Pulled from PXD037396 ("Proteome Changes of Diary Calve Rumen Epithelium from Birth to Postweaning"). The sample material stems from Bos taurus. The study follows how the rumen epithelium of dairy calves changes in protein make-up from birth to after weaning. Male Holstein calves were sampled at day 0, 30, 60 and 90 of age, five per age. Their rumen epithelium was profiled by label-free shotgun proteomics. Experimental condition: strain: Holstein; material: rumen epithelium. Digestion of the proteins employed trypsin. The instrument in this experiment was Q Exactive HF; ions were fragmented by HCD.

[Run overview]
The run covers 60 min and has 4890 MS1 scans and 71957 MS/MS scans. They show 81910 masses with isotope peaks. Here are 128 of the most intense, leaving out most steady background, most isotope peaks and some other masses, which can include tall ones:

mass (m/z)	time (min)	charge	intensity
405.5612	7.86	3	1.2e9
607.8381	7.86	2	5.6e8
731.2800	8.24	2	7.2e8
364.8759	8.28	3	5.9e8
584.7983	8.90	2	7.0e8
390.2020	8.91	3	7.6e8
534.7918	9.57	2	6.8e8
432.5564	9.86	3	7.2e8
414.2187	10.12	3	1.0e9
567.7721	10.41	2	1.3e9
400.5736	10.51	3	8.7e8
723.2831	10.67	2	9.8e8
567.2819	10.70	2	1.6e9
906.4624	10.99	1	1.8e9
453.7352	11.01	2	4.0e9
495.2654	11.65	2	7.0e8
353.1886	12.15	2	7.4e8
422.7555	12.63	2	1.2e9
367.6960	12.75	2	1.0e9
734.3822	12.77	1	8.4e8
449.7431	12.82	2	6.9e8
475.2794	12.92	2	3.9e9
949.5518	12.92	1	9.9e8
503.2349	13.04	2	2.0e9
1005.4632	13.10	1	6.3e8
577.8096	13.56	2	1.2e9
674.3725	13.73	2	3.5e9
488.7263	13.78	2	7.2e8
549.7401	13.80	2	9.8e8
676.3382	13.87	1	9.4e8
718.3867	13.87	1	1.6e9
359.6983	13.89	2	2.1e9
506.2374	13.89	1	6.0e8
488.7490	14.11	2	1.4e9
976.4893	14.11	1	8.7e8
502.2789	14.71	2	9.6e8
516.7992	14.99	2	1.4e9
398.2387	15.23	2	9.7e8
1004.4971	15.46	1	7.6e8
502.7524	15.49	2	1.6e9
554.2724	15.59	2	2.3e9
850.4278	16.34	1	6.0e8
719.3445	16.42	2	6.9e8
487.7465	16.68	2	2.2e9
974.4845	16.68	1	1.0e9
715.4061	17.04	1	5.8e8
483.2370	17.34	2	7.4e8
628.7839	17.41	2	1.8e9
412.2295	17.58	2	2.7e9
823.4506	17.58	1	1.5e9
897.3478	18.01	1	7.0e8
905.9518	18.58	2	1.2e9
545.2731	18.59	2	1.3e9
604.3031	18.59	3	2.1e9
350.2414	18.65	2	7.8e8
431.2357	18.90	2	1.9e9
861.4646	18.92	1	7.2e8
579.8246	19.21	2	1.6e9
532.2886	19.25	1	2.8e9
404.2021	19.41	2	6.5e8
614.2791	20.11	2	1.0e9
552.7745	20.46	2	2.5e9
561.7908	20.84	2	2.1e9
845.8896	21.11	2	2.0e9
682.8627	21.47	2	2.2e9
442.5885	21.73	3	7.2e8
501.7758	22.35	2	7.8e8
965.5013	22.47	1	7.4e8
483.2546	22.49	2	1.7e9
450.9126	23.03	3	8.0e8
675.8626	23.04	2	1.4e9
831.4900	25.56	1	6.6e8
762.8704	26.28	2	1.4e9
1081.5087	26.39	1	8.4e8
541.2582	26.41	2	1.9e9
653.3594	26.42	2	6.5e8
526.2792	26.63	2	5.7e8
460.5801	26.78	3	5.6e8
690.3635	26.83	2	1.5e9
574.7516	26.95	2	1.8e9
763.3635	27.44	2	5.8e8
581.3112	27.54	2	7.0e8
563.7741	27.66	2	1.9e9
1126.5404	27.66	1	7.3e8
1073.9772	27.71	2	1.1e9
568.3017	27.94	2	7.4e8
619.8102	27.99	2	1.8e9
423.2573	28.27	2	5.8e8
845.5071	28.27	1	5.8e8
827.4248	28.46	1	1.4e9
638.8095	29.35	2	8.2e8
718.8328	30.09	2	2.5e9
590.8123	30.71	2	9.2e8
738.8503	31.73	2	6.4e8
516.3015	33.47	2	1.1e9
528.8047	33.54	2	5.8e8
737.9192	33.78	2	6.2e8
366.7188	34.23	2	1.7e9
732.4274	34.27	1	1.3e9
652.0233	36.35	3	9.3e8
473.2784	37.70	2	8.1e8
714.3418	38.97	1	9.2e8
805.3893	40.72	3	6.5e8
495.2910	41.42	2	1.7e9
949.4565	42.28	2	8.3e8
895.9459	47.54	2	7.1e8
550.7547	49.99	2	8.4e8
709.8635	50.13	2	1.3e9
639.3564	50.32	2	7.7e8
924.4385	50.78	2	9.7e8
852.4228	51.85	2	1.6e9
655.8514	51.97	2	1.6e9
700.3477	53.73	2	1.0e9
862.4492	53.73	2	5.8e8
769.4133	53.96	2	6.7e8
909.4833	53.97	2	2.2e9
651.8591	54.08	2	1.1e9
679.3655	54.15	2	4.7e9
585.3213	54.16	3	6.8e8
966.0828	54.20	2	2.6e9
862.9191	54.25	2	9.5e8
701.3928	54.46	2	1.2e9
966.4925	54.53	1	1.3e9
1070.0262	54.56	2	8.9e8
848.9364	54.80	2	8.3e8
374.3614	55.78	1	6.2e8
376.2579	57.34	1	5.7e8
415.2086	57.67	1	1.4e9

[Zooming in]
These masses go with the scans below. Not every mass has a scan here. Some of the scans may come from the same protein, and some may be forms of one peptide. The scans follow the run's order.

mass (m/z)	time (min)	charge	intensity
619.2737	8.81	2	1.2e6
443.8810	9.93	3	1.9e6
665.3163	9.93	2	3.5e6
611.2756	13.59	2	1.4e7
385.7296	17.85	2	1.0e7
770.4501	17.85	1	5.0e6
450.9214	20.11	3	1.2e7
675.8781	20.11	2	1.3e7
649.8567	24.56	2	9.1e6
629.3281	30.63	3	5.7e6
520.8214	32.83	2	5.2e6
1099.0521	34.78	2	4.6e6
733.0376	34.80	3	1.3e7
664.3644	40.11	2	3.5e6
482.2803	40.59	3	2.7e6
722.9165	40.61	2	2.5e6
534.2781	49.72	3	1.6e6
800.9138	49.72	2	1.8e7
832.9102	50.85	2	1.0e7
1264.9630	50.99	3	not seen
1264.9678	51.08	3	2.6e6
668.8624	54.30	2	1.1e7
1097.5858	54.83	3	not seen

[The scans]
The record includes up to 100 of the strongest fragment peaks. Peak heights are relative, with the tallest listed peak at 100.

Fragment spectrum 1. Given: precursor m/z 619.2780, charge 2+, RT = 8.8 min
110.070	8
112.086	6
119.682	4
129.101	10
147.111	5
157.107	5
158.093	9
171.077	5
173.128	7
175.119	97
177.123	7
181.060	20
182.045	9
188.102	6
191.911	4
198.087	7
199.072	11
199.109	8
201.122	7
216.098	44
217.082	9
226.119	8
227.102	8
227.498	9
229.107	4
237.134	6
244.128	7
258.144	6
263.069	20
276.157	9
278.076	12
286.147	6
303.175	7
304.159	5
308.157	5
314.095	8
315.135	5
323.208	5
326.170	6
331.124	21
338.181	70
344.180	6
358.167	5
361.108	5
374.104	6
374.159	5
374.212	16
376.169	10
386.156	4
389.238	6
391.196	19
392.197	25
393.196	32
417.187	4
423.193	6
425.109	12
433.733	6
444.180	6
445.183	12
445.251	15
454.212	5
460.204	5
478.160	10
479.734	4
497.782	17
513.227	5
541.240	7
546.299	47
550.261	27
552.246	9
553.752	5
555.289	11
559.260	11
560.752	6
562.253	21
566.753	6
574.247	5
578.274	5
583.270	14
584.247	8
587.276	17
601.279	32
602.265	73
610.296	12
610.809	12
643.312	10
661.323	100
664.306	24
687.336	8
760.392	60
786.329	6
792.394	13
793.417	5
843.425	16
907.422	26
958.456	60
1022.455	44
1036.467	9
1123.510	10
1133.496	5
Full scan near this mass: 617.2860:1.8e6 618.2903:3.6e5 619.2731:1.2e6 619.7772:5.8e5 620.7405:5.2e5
Labelled peaks: 112.086 immonium R-NH3, 157.107 y1-H2O, 158.093 y1-NH3, 175.119 y1, 188.102 a2, 198.087 b2-H2O, 199.072 b2-NH3, 216.098 b2, 226.119 int TAA-H2O, 244.128 int TAA, 286.147 y2-NH3, 303.175 y2, 314.095 b3-NH3, 331.124 b3, 374.212 y3, 445.251 y4, 454.212 y8++, 478.160 b4, 513.227 b5-CH4SO, 546.299 y5, 566.753 y10-H2O++, 587.276 p-CH4SO++, 643.312 y6-H2O, 661.323 y6, 760.392 y7, 843.425 y8-CH4SO, 907.422 y8, 958.456 y9-CH4SO, 1022.455 y9, 1133.496 y10-NH3
Best hit: SQDM[Oxidation]VDTAAQR
How sure: 99%
Protein: Collagen alpha-1(VII) chain (COL7A1, A0AAA9TK71)

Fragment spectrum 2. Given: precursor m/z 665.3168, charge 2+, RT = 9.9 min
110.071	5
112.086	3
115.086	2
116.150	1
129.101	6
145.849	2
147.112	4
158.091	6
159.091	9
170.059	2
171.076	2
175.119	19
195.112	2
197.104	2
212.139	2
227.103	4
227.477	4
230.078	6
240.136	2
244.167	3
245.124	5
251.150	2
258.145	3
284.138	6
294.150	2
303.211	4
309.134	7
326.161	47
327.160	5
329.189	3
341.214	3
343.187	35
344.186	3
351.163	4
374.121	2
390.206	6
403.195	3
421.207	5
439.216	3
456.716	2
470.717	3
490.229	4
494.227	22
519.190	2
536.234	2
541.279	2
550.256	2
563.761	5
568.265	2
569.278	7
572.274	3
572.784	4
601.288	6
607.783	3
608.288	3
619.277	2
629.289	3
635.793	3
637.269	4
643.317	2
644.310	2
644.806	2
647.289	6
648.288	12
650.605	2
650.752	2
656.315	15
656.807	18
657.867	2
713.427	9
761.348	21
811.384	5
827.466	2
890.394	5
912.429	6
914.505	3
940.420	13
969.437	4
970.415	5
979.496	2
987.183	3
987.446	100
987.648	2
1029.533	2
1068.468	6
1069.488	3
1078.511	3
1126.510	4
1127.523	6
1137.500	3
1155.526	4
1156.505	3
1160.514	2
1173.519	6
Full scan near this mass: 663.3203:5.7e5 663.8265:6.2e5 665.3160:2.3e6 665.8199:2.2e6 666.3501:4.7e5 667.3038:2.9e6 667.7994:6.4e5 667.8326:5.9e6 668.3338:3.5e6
Labelled peaks: 112.086 immonium R-NH3, 158.091 y1-NH3, 159.091 immonium W, 175.119 y1, 227.103 int PE, 245.124 y2-NH3, 326.161 b2-NH3, 343.187 b2, 390.206 y3, 470.717 b8++, 494.227 y9++, 563.761 y10-NH3++, 569.278 b4, 572.274 y10++, 608.288 b5-H2O, 629.289 y5-H2O, 656.315 p-H2O++, 656.807 p-NH3++, 761.348 y7, 811.384 b7, 890.394 y8, 912.429 a8, 940.420 b8, 969.437 y9-H2O, 970.415 y9-NH3, 987.446 y9, 1068.468 b9, 1126.510 y10-NH3, 1127.523 a10, 1137.500 b10-H2O, 1155.526 b10
Best hit: WRPEGGQEQSR
How sure: 99%
Protein: Collagen alpha-1(VII) chain (COL7A1, A0AAA9TK71)

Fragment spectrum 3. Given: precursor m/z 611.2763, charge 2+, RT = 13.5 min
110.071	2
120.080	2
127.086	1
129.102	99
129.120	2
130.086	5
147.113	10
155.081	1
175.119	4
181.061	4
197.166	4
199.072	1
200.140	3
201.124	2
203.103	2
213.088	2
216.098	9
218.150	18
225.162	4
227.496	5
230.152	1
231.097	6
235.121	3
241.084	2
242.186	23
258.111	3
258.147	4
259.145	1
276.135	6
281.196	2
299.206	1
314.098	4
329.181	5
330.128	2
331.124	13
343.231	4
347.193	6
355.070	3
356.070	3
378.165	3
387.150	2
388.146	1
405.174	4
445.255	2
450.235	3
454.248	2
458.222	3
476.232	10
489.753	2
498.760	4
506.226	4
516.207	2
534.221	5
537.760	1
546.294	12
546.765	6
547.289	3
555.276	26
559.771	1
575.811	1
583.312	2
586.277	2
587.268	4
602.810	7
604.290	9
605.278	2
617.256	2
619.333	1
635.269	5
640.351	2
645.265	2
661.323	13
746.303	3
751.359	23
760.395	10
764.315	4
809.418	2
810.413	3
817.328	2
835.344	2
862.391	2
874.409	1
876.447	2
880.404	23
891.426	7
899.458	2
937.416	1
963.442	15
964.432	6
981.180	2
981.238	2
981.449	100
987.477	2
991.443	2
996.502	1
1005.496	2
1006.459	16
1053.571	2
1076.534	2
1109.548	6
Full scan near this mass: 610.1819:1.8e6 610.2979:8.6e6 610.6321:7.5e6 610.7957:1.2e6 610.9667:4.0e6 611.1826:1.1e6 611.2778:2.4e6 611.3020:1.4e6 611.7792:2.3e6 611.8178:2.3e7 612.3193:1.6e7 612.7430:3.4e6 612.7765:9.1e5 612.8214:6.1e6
Against scan 1, the neutral mass is about 16.00 Da lighter. Recurring here: scan 1's b2, b3, y1, y4, y5, y6 and y7. Moved by the same mass: that scan's y8 to 891.426, y9 to 1006.459.
Labelled peaks: 175.119 y1, 199.072 b2-NH3, 216.098 b2, 314.098 b3-NH3, 331.124 b3, 445.255 y4, 546.294 y5, 661.323 y6, 760.395 y7, 874.409 y8-NH3, 891.426 y8, 1006.459 y9
Best hit: SQDMVDTAAQR
How sure: 90%
Protein: Collagen alpha-1(VII) chain (COL7A1, A0AAA9TK71)
Likely co-fragmented peptide: LKTEFQEEAK, charge 2, m/z 611.82; its peaks: 147.113 y1, 218.150 y2, 242.186 b2, 343.231 b3, 347.193 y3, 476.232 y4, 604.290 y5, 751.359 y6, 876.447 b7, 880.404 y7, 981.449 y8, 1109.548 y9

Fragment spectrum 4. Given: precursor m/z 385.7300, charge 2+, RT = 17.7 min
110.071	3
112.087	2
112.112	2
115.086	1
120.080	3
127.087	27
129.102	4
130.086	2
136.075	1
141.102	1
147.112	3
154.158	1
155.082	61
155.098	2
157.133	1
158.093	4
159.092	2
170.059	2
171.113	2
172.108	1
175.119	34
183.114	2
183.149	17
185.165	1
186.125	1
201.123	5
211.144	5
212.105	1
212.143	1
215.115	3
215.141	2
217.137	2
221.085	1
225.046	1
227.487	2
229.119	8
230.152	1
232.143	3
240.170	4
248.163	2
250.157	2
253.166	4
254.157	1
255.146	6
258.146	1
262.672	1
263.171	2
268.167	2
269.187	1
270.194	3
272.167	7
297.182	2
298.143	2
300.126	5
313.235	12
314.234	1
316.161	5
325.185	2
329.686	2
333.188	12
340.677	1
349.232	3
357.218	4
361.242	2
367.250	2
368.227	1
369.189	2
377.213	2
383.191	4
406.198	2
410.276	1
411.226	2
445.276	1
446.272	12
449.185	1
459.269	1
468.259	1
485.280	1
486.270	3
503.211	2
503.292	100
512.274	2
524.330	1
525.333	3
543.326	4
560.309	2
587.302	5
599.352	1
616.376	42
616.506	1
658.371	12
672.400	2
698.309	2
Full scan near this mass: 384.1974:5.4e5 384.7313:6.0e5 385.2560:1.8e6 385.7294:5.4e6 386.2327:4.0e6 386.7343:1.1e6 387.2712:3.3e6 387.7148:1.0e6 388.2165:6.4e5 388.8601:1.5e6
Labelled peaks: 112.087 immonium R-NH3, 127.087 a2, 155.082 b2, 158.093 y1-NH3, 171.113 int IG, 175.119 y1, 183.149 int PI-CO, 211.144 int PI, 215.115 y2-NH3, 215.141 int LT, 232.143 y2, 240.170 a3, 250.157 b3-H2O, 268.167 b3, 316.161 y3-NH3, 325.185 b4, 333.188 y3, 357.218 y7++, 377.213 p-NH3++, 446.272 y4, 485.280 y5-H2O, 486.270 y5-NH3, 503.292 y5, 599.352 y6-NH3, 616.376 y6
Best hit: GPIGLTGR
How sure: 99%
Protein: Collagen alpha-1(VII) chain (COL7A1, A0AAA9TK71)

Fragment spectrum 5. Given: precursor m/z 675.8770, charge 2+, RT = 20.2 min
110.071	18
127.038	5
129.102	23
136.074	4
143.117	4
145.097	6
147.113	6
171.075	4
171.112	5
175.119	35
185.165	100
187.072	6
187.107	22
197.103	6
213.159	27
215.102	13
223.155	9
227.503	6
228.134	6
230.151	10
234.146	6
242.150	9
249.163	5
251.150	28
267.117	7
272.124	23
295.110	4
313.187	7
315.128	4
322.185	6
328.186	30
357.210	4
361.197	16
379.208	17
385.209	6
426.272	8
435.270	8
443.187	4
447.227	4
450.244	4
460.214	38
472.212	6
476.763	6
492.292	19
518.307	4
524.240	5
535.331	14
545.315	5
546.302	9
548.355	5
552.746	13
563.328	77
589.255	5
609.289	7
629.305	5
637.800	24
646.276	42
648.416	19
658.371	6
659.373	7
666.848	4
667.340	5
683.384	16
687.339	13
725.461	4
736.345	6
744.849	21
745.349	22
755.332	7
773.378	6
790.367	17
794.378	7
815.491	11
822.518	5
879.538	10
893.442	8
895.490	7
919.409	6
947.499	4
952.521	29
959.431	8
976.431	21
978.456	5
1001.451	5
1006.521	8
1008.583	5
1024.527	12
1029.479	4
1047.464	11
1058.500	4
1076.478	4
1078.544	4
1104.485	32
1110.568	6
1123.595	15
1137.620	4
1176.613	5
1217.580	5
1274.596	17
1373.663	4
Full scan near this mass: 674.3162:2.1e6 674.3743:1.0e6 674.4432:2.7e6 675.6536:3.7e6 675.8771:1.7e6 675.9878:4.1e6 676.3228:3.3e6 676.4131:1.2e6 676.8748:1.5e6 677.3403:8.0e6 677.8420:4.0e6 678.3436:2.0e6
Labelled peaks: 175.119 y1, 197.103 b2-NH3, 447.227 b9++, 472.212 b4, 725.461 y7, 794.378 b8, 822.518 y8, 879.538 y9, 893.442 b9, 1006.521 b10, 1008.583 y10, 1137.620 y11
Best hit: GREEGPPAVIVAR
How sure: 90%
Protein: Collagen alpha-1(VII) chain (COL7A1, A0AAA9TK71)

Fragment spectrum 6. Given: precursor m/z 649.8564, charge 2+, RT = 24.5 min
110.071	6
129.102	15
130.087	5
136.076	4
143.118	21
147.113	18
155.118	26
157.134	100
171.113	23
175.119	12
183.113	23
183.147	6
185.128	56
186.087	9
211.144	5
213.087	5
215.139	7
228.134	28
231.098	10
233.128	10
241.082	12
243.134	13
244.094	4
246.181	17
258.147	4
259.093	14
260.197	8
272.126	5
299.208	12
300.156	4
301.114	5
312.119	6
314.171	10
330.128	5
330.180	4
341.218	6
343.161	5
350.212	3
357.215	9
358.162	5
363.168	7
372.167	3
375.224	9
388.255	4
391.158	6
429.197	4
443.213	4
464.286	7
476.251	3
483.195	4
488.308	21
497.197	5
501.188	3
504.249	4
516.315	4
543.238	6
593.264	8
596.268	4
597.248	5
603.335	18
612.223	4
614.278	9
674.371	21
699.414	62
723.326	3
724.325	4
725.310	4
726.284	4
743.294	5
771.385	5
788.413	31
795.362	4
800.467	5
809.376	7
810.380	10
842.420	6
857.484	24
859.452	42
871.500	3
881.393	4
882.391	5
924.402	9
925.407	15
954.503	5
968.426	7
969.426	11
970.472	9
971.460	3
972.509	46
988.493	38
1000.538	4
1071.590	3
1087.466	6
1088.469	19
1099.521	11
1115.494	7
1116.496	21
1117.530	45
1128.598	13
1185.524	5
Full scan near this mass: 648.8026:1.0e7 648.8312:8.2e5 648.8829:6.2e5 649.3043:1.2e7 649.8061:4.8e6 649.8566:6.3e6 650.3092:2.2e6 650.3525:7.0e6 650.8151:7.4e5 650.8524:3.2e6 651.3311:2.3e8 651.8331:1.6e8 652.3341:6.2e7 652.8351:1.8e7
Labelled peaks: 143.118 a2, 171.113 b2, 175.119 y1, 228.134 b3, 258.147 int SAV, 272.126 int GVD, 343.161 int AGVD, 350.212 y7++, 357.215 int SAVV, 699.414 y7, 800.467 y8, 857.484 y9, 954.503 y10-H2O, 972.509 y10, 1128.598 y12
Best hit: VAGVDGTPASAVVR
How sure: 99%
Protein: Collagen alpha-1(VII) chain (COL7A1, A0AAA9TK71)

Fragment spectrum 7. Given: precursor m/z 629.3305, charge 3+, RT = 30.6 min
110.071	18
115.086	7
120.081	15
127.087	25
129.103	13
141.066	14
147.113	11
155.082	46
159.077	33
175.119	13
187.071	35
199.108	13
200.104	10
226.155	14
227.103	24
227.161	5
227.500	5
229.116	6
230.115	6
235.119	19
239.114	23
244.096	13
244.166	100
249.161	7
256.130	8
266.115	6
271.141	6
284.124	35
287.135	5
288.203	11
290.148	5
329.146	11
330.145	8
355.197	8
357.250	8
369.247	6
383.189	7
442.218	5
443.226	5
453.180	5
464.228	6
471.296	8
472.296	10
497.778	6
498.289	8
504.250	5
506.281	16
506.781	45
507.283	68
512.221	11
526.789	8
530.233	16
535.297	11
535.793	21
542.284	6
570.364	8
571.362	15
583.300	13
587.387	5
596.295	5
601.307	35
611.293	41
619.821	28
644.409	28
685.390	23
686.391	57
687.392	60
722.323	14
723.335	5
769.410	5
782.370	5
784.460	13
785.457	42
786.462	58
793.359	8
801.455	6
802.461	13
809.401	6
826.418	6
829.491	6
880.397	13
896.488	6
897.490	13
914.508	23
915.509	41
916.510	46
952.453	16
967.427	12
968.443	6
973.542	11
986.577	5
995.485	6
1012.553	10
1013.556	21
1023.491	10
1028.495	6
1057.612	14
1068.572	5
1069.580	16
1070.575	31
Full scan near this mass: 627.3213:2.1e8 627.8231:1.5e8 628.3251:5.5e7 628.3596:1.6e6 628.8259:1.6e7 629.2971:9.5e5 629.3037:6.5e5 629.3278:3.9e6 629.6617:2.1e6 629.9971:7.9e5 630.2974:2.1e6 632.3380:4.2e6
Labelled peaks: 175.119 y1, 287.135 b4, 288.203 y2, 570.364 y5-NH3, 587.387 y5, 644.409 y6, 829.491 y8, 952.453 b10-H2O, 973.542 y10
Best hit: GGATQQQELGSGQGSVLLR
How sure: 90%
Protein: Collagen alpha-1(VII) chain (COL7A1, A0AAA9TK71)

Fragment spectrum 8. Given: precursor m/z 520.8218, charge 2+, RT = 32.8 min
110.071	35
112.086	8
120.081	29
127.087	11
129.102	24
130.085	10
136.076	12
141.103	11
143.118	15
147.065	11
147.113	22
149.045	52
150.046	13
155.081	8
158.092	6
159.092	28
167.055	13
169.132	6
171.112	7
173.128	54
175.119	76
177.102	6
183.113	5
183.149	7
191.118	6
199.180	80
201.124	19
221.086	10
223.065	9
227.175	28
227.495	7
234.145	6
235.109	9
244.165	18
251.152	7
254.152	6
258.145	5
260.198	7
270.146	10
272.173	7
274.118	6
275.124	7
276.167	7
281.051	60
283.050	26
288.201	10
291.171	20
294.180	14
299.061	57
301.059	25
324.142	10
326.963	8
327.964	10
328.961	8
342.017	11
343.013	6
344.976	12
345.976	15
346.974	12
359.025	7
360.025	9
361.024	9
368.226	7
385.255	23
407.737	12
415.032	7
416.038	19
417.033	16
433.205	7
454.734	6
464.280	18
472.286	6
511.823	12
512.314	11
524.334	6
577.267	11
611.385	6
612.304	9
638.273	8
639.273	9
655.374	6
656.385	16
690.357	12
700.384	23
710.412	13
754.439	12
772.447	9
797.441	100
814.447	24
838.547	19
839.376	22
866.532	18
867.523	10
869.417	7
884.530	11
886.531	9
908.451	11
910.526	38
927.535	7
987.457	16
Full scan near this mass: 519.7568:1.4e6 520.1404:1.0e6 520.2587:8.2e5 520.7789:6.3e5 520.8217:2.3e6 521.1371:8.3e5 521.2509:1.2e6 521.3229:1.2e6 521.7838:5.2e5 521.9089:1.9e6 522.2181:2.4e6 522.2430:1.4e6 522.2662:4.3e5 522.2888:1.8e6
Labelled peaks: 112.086 immonium R-NH3, 158.092 y1-NH3, 159.092 immonium W, 175.119 y1, 199.180 a2, 227.175 b2, 288.201 y2, 368.226 y3-NH3, 385.255 y3, 407.737 y6++, 464.280 y7++, 511.823 p-H2O++, 512.314 p-NH3++, 524.334 y4-NH3, 656.385 b5, 710.412 y5-NH3, 797.441 y6-NH3, 866.532 b7, 910.526 y7-NH3
Best hit: ILSWRPLR
How sure: 98%
Protein: Collagen alpha-1(VII) chain (COL7A1, A0AAA9TK71)

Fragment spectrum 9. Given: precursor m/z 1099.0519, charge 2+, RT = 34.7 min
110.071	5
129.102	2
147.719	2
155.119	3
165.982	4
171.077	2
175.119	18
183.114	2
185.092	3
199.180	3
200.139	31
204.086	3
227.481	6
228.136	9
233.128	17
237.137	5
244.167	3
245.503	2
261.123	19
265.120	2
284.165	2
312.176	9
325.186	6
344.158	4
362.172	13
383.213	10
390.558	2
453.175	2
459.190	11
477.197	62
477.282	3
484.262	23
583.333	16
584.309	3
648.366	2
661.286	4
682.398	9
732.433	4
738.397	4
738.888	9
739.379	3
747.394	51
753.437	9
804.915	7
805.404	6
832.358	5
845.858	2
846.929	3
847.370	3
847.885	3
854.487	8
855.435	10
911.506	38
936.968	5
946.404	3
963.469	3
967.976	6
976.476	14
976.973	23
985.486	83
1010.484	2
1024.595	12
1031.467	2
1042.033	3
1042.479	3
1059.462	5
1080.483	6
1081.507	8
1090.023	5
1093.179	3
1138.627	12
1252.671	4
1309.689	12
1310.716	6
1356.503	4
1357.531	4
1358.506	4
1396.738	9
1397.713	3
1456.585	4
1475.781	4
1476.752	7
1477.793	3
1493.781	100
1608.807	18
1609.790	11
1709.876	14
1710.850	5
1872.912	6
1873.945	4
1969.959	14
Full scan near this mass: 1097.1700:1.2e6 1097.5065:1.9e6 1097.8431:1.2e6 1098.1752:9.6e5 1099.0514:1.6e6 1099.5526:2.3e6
Labelled peaks: 110.071 immonium H, 175.119 y1, 185.092 int PS, 200.139 a2, 228.136 b2, 233.128 int PY-CO, 261.123 int PY, 265.120 int YT, 312.176 y2, 325.186 b3, 344.158 int PYT-H2O, 362.172 int PYT, 383.213 y3, 477.197 int PYTD, 484.262 y4, 583.333 y5, 661.286 int PYTDPS, 682.398 y6, 738.397 y15-H2O++, 738.888 y15-NH3++, 747.394 y15++, 753.437 y7, 804.915 y16++, 846.929 y17-NH3++, 854.487 y8, 855.435 y17++, 911.506 y9, 936.968 y18++, 976.476 y19-H2O++, 976.973 y19-NH3++, 985.486 y19++, 1024.595 y10, 1042.033 y20++, 1059.462 b10, 1138.627 y11, 1252.671 y12, 1309.689 y13, 1396.738 y14, 1475.781 y15-H2O, 1476.752 y15-NH3, 1493.781 y15, 1608.807 y16, 1709.876 y17, 1872.912 y18, 1969.959 y19
Best hit: NIPYTDPSGNNLGTAVVTAHR
How sure: 99%
Protein: Collagen alpha-1(VII) chain (COL7A1, A0AAA9TK71)

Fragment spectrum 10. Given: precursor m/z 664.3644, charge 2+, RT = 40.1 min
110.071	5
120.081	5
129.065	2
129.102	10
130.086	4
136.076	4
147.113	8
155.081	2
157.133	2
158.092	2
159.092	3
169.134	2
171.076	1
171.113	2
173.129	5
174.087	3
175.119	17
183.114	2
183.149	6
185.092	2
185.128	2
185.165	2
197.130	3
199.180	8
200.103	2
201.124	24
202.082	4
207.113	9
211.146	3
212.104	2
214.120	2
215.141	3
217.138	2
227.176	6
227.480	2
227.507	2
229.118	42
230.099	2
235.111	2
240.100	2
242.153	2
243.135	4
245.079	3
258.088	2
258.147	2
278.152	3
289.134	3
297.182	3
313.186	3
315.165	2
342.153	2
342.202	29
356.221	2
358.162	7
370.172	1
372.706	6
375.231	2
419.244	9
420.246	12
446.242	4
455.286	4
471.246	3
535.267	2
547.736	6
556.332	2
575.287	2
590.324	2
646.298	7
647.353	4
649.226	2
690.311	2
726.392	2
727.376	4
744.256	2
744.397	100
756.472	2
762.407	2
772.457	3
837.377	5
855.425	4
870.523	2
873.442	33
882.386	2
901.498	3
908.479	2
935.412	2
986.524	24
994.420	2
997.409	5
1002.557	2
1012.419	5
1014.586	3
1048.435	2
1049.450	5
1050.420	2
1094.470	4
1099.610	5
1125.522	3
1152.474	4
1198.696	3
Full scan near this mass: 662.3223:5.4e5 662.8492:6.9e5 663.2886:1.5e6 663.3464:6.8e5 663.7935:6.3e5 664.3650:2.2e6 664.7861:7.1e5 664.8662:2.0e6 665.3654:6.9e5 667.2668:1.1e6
Labelled peaks: 155.081 int PG, 158.092 y1-NH3, 175.119 y1, 199.180 int LL-CO, 201.124 a2, 227.176 int LL, 229.118 b2, 243.135 int LE, 342.202 b3, 356.221 int LLE, 370.172 int PGSQ, 372.706 y7++, 375.231 y3, 455.286 b4, 590.324 y5, 647.353 y6, 726.392 y7-H2O, 727.376 y7-NH3, 744.397 y7, 855.425 y8-H2O, 873.442 y8, 986.524 y9, 1099.610 y10
Best hit: DLLLEPGSQSLR
How sure: 99%
Protein: Collagen alpha-1(VII) chain (COL7A1, A0AAA9TK71)
Likely co-fragmented peptide: SFPC[Carbamidomethyl]FDEPAMK, charge 2, m/z 664.79; its peaks: 147.113 y1, 278.152 y2, 446.242 y4, 575.287 y5, 690.311 y6, 837.377 y7, 997.409 y8, 1094.470 y9

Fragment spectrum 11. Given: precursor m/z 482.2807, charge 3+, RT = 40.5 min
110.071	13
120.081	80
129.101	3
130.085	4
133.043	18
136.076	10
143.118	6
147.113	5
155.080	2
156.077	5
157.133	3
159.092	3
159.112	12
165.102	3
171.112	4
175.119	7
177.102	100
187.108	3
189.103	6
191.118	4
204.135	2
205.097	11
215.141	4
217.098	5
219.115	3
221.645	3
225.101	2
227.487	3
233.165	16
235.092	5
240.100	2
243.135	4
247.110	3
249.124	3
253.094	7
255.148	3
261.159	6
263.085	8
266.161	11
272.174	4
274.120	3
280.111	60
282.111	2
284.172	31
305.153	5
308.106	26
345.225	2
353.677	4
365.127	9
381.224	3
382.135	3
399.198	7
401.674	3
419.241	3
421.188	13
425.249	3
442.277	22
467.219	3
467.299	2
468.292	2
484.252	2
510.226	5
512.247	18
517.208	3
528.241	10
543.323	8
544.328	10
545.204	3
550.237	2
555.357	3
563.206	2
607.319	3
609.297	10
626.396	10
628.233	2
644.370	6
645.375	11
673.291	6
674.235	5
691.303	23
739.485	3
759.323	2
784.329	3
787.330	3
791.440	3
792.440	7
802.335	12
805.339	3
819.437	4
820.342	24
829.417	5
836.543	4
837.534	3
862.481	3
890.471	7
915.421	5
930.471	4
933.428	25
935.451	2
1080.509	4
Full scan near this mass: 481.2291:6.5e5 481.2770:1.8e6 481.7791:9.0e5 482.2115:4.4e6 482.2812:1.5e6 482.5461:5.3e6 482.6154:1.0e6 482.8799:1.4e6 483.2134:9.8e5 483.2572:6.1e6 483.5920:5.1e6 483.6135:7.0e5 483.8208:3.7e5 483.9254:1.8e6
Labelled peaks: 175.119 y1, 221.645 y4++, 305.153 b5++, 345.225 y3, 353.677 b6++, 425.249 y4-NH3, 442.277 y4, 467.299 y9++, 484.252 a4, 512.247 b4, 555.357 y5, 609.297 b5, 626.396 y6, 739.485 y7, 791.440 a7, 819.437 b7, 836.543 y8, 862.481 a8, 890.471 b8
Best hit: REPEPPLAIPGLR
How sure: 90%
Protein: Collagen alpha-1(VII) chain (COL7A1, A0AAA9TK71)

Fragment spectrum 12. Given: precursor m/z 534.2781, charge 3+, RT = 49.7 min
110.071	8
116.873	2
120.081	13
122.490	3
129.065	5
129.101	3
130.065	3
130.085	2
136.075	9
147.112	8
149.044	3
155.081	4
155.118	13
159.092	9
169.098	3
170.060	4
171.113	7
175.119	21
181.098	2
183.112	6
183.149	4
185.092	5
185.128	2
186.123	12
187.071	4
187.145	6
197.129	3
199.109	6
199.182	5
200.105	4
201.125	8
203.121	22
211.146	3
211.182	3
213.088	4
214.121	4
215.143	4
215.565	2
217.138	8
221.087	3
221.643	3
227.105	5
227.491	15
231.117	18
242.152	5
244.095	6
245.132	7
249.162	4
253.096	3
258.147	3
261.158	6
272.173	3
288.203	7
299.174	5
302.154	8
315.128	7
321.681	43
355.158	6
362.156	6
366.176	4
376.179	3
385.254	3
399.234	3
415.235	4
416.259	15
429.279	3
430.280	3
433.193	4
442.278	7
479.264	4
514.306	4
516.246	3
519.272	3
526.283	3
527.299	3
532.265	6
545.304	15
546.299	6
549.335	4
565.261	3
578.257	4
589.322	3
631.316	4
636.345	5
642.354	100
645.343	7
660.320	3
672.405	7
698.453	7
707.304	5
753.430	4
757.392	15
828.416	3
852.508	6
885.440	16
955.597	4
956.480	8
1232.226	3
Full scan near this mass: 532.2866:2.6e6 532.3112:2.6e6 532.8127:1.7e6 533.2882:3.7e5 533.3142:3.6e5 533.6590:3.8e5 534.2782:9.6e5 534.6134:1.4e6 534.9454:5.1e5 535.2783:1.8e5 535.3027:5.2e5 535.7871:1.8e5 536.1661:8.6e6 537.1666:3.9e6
Labelled peaks: 129.065 int AG, 171.113 int LG, 175.119 y1, 185.092 int DP-CO, 185.128 int LA, 187.071 int AD, 200.105 int AGA, 203.121 a2, 213.088 int DP, 217.138 int ML-CO, 231.117 b2, 245.132 int ML, 288.203 y2, 302.154 int MLG, 315.128 int AGAD, 321.681 y5++, 355.158 int PEQ, 362.156 b3, 399.234 y3-NH3, 415.235 int MLGL, 416.259 y3, 433.193 int MMLG, 526.283 y10-H2O++, 527.299 y4-H2O, 532.265 b5, 545.304 y4, 642.354 y5, 645.343 b6, 757.392 y6, 828.416 y7, 885.440 y8, 956.480 y9
Best hit: VMMLGLAGADPEQLR
How sure: 99%
Protein: Collagen alpha-1(VII) chain (COL7A1, A0AAA9TK71)

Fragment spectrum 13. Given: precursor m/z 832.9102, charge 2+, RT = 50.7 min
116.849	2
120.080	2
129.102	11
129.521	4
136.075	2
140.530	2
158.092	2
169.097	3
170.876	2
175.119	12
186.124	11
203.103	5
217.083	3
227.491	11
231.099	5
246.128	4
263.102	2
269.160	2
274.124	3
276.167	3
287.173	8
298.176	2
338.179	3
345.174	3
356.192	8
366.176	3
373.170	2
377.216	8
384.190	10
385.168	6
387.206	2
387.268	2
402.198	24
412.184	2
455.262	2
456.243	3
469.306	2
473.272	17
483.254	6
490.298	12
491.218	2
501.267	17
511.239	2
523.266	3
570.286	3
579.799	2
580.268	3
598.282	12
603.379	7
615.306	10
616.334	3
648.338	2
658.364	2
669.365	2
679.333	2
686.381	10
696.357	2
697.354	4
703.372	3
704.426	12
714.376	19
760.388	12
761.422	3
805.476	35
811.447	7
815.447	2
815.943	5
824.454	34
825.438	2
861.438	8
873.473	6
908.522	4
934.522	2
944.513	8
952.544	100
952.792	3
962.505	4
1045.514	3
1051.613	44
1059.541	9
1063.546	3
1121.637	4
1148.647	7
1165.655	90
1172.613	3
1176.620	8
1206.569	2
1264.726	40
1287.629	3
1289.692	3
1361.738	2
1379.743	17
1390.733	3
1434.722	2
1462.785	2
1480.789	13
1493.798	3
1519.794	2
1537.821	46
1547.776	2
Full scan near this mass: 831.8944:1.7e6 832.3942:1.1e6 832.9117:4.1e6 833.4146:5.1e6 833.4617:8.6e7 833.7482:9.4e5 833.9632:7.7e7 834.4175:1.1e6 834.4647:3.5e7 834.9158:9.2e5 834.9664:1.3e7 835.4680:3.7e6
Labelled peaks: 120.080 immonium F, 158.092 y1-NH3, 175.119 y1, 203.103 a2, 231.099 b2, 387.268 y3, 616.334 y6, 703.372 y7, 760.388 y8, 873.473 y9, 944.513 y10, 1059.541 y11, 1172.613 y12, 1287.629 y13, 1434.722 y14
Best hit: TEFDLDALGSGGDVIR
How sure: 90%
Protein: Collagen alpha-1(VII) chain (COL7A1, A0AAA9TK71)

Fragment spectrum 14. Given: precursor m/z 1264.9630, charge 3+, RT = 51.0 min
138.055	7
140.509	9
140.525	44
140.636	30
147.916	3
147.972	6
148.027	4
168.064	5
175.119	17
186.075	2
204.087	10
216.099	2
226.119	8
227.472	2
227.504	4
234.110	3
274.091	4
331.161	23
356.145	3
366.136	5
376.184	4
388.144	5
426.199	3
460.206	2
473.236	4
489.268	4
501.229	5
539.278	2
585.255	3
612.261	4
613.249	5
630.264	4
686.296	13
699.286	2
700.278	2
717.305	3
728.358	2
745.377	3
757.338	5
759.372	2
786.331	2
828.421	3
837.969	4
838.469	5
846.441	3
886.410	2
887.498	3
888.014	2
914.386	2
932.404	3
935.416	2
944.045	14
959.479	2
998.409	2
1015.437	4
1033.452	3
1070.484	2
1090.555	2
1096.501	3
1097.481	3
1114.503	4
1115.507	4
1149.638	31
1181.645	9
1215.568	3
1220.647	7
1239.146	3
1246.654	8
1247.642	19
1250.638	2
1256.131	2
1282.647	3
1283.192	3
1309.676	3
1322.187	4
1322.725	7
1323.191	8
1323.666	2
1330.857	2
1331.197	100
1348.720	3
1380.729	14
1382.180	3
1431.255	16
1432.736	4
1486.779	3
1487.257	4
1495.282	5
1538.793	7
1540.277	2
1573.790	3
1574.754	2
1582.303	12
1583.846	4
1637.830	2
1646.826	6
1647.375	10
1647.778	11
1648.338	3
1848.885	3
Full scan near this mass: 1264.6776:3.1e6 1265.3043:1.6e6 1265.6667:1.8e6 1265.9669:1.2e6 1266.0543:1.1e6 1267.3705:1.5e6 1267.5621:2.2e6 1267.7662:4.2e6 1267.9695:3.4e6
Labelled peaks: 175.119 y1, 216.099 int SQ, 388.144 b4, 473.236 a5, 501.229 b5, 612.261 b6-H2O, 613.249 b6-NH3, 630.264 b6, 699.286 b7-H2O, 700.278 b7-NH3, 717.305 b7, 786.331 b8-H2O, 837.969 y16++, 838.469 y16++ 13C, 887.498 y17++, 914.386 b9-H2O, 932.404 b9, 944.045 y18++, 1015.437 b10-H2O, 1033.452 b10, 1114.503 b11-H2O, 1115.507 b11-H2O 13C, 1181.645 y23++, 1239.146 y24++, 1282.647 y25++, 1322.187 y26-H2O++, 1331.197 y26++, 1348.720 y13, 1380.729 y27++, 1431.255 y28++, 1486.779 y29-NH3++, 1495.282 y29++, 1538.793 y30++, 1573.790 y31-NH3++, 1582.303 y31++, 1637.830 y32-H2O++, 1646.826 y32++
Best hit: TDNGLESSQTVPSDSTATDIVGLRPGTSYQVAVSALR
How sure: 90%
Protein: Collagen alpha-1(VII) chain (COL7A1, A0AAA9TK71)

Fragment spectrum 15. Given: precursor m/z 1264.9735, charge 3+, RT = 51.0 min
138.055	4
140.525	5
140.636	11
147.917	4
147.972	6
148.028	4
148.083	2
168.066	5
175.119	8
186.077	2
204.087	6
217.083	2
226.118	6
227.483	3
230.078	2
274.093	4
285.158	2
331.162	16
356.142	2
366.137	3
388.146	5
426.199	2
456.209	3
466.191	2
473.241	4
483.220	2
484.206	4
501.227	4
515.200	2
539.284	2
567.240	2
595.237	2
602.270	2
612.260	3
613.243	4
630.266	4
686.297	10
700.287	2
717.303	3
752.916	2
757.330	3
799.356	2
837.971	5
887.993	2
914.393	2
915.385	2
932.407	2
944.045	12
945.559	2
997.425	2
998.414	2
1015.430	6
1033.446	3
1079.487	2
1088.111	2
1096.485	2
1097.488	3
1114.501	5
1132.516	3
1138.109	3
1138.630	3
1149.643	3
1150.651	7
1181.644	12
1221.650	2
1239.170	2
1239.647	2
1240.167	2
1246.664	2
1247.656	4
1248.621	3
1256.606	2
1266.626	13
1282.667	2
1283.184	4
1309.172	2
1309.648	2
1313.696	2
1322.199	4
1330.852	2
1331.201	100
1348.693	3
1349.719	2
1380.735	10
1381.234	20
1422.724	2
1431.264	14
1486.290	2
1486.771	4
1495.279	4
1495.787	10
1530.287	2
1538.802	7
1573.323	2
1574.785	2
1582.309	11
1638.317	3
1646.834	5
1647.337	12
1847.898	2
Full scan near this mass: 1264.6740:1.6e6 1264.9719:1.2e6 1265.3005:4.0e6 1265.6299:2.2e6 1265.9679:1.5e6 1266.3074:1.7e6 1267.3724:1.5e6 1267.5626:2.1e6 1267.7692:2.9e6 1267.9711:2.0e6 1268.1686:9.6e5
Same precursor as scan 14 and at about the same time. Recurring here: that scan's y25++, y26++, y27++, y28++, y29++, y30++, y31++ and y32++.
Labelled peaks: 175.119 y1, 217.083 b2, 230.078 int DN, 285.158 int NGL, 388.146 b4, 483.220 b5-H2O, 484.206 b5-NH3, 501.227 b5, 612.260 b6-H2O, 613.243 b6-NH3, 630.266 b6, 700.287 b7-NH3, 717.303 b7, 752.916 y14++, 837.971 y16++, 914.393 b9-H2O, 915.385 b9-NH3, 932.407 b9, 944.045 y18++, 1015.430 b10-H2O, 1033.446 b10, 1114.501 b11-H2O, 1132.516 b11, 1138.109 y22++, 1181.644 y23++, 1239.170 y24++, 1282.667 y25++, 1322.199 y26-H2O++, 1331.201 y26++, 1380.735 y27++, 1381.234 y27++ 13C, 1422.724 y28-NH3++, 1431.264 y28++, 1486.290 y29-H2O++, 1486.771 y29-NH3++, 1495.279 y29++, 1495.787 y29++ 13C, 1530.287 y30-NH3++, 1538.802 y30++, 1573.323 y31-H2O++, 1582.309 y31++, 1638.317 y32-NH3++, 1646.834 y32++, 1647.337 y32++ 13C
Best hit: TDNGLESSQTVPSDSTATDIVGLRPGTSYQVAVSALR
How sure: 90%
Protein: Collagen alpha-1(VII) chain (COL7A1, A0AAA9TK71)

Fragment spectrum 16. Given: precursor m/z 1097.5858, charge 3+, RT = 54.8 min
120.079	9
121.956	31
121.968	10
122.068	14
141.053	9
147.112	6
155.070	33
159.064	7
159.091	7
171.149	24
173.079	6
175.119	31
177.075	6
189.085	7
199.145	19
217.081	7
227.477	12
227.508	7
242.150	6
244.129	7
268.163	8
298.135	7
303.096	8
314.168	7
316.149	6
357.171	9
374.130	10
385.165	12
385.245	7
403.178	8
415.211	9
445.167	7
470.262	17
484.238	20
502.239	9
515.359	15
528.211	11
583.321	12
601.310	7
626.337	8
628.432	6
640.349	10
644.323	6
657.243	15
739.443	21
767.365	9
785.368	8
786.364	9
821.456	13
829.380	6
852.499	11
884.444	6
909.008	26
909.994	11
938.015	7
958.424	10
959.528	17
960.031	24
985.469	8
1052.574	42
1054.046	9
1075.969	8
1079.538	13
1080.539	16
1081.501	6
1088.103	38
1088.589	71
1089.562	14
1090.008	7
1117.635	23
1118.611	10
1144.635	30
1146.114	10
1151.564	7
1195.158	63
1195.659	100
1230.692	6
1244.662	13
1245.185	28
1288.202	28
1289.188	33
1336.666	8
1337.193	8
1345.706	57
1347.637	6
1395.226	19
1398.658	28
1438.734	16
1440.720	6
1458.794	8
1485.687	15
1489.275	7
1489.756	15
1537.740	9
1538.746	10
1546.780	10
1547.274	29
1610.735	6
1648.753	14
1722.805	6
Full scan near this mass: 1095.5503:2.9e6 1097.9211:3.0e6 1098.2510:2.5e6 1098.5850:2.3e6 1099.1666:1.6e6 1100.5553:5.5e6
Labelled peaks: 159.091 immonium W, 171.149 a2, 175.119 y1, 199.145 b2, 244.129 int VSG, 314.168 b3, 316.149 int VDT, 385.245 int VTLA, 403.178 int VDTS, 415.211 b4, 484.238 b5-H2O, 601.310 b6, 785.368 b8-H2O, 884.444 b9-H2O, 909.008 y16++, 959.528 y17++, 960.031 y17++ 13C, 985.469 b10-H2O, 1052.574 y18++, 1088.103 y19++, 1144.635 y20++, 1195.158 y21++, 1195.659 y21++ 13C, 1288.202 y23++, 1337.193 y24-NH3++, 1345.706 y24++, 1395.226 y25++, 1458.794 y12-H2O, 1489.275 y27++, 1546.780 y28++, 1547.274 y28++ 13C
Best hit: VVDTSVDSVTLAWTPVSGVSSYILSWRPLR
How sure: 90%
Protein: Collagen alpha-1(VII) chain (COL7A1, A0AAA9TK71)

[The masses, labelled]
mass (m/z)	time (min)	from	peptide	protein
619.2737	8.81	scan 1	SQDM[Oxidation]VDTAAQR	COL7A1
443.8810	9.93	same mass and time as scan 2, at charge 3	WRPEGGQEQSR	COL7A1
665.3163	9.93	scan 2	WRPEGGQEQSR	COL7A1
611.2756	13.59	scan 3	SQDMVDTAAQR	COL7A1
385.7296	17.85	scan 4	GPIGLTGR	COL7A1
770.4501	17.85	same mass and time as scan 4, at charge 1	GPIGLTGR	COL7A1
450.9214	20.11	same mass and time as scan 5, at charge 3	GREEGPPAVIVAR	COL7A1
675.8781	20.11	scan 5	GREEGPPAVIVAR	COL7A1
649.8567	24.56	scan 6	VAGVDGTPASAVVR	COL7A1
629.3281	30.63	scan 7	GGATQQQELGSGQGSVLLR	COL7A1
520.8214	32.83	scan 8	ILSWRPLR	COL7A1
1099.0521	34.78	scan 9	NIPYTDPSGNNLGTAVVTAHR	COL7A1
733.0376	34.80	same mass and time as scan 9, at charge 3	NIPYTDPSGNNLGTAVVTAHR	COL7A1
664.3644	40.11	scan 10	DLLLEPGSQSLR	COL7A1
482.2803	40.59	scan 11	REPEPPLAIPGLR	COL7A1
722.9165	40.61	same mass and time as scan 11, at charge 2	REPEPPLAIPGLR	COL7A1
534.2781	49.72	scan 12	VMMLGLAGADPEQLR	COL7A1
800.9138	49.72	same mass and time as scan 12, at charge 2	VMMLGLAGADPEQLR	COL7A1
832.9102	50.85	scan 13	TEFDLDALGSGGDVIR	COL7A1
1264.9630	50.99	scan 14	TDNGLESSQTVPSDSTATDIVGLRPGTSYQVAVSALR	COL7A1
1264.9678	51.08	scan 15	TDNGLESSQTVPSDSTATDIVGLRPGTSYQVAVSALR	COL7A1
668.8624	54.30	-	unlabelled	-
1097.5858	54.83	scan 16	VVDTSVDSVTLAWTPVSGVSSYILSWRPLR	COL7A1

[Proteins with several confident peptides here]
- Scans 1, 2, 3, 4, 5, 6, 7, 8, 9, 10, 11, 12, 13, 14, 15 and 16: 14 peptides of Collagen alpha-1(VII) chain (COL7A1, A0AAA9TK71). These scans cover residues 90-105, 152-162, 237-248, 364-382, 590-602, 630-679, 754-767, 897-907, 961-990, 1120-1140, 1184-1198 and 1585-1592 of its 2930 residues.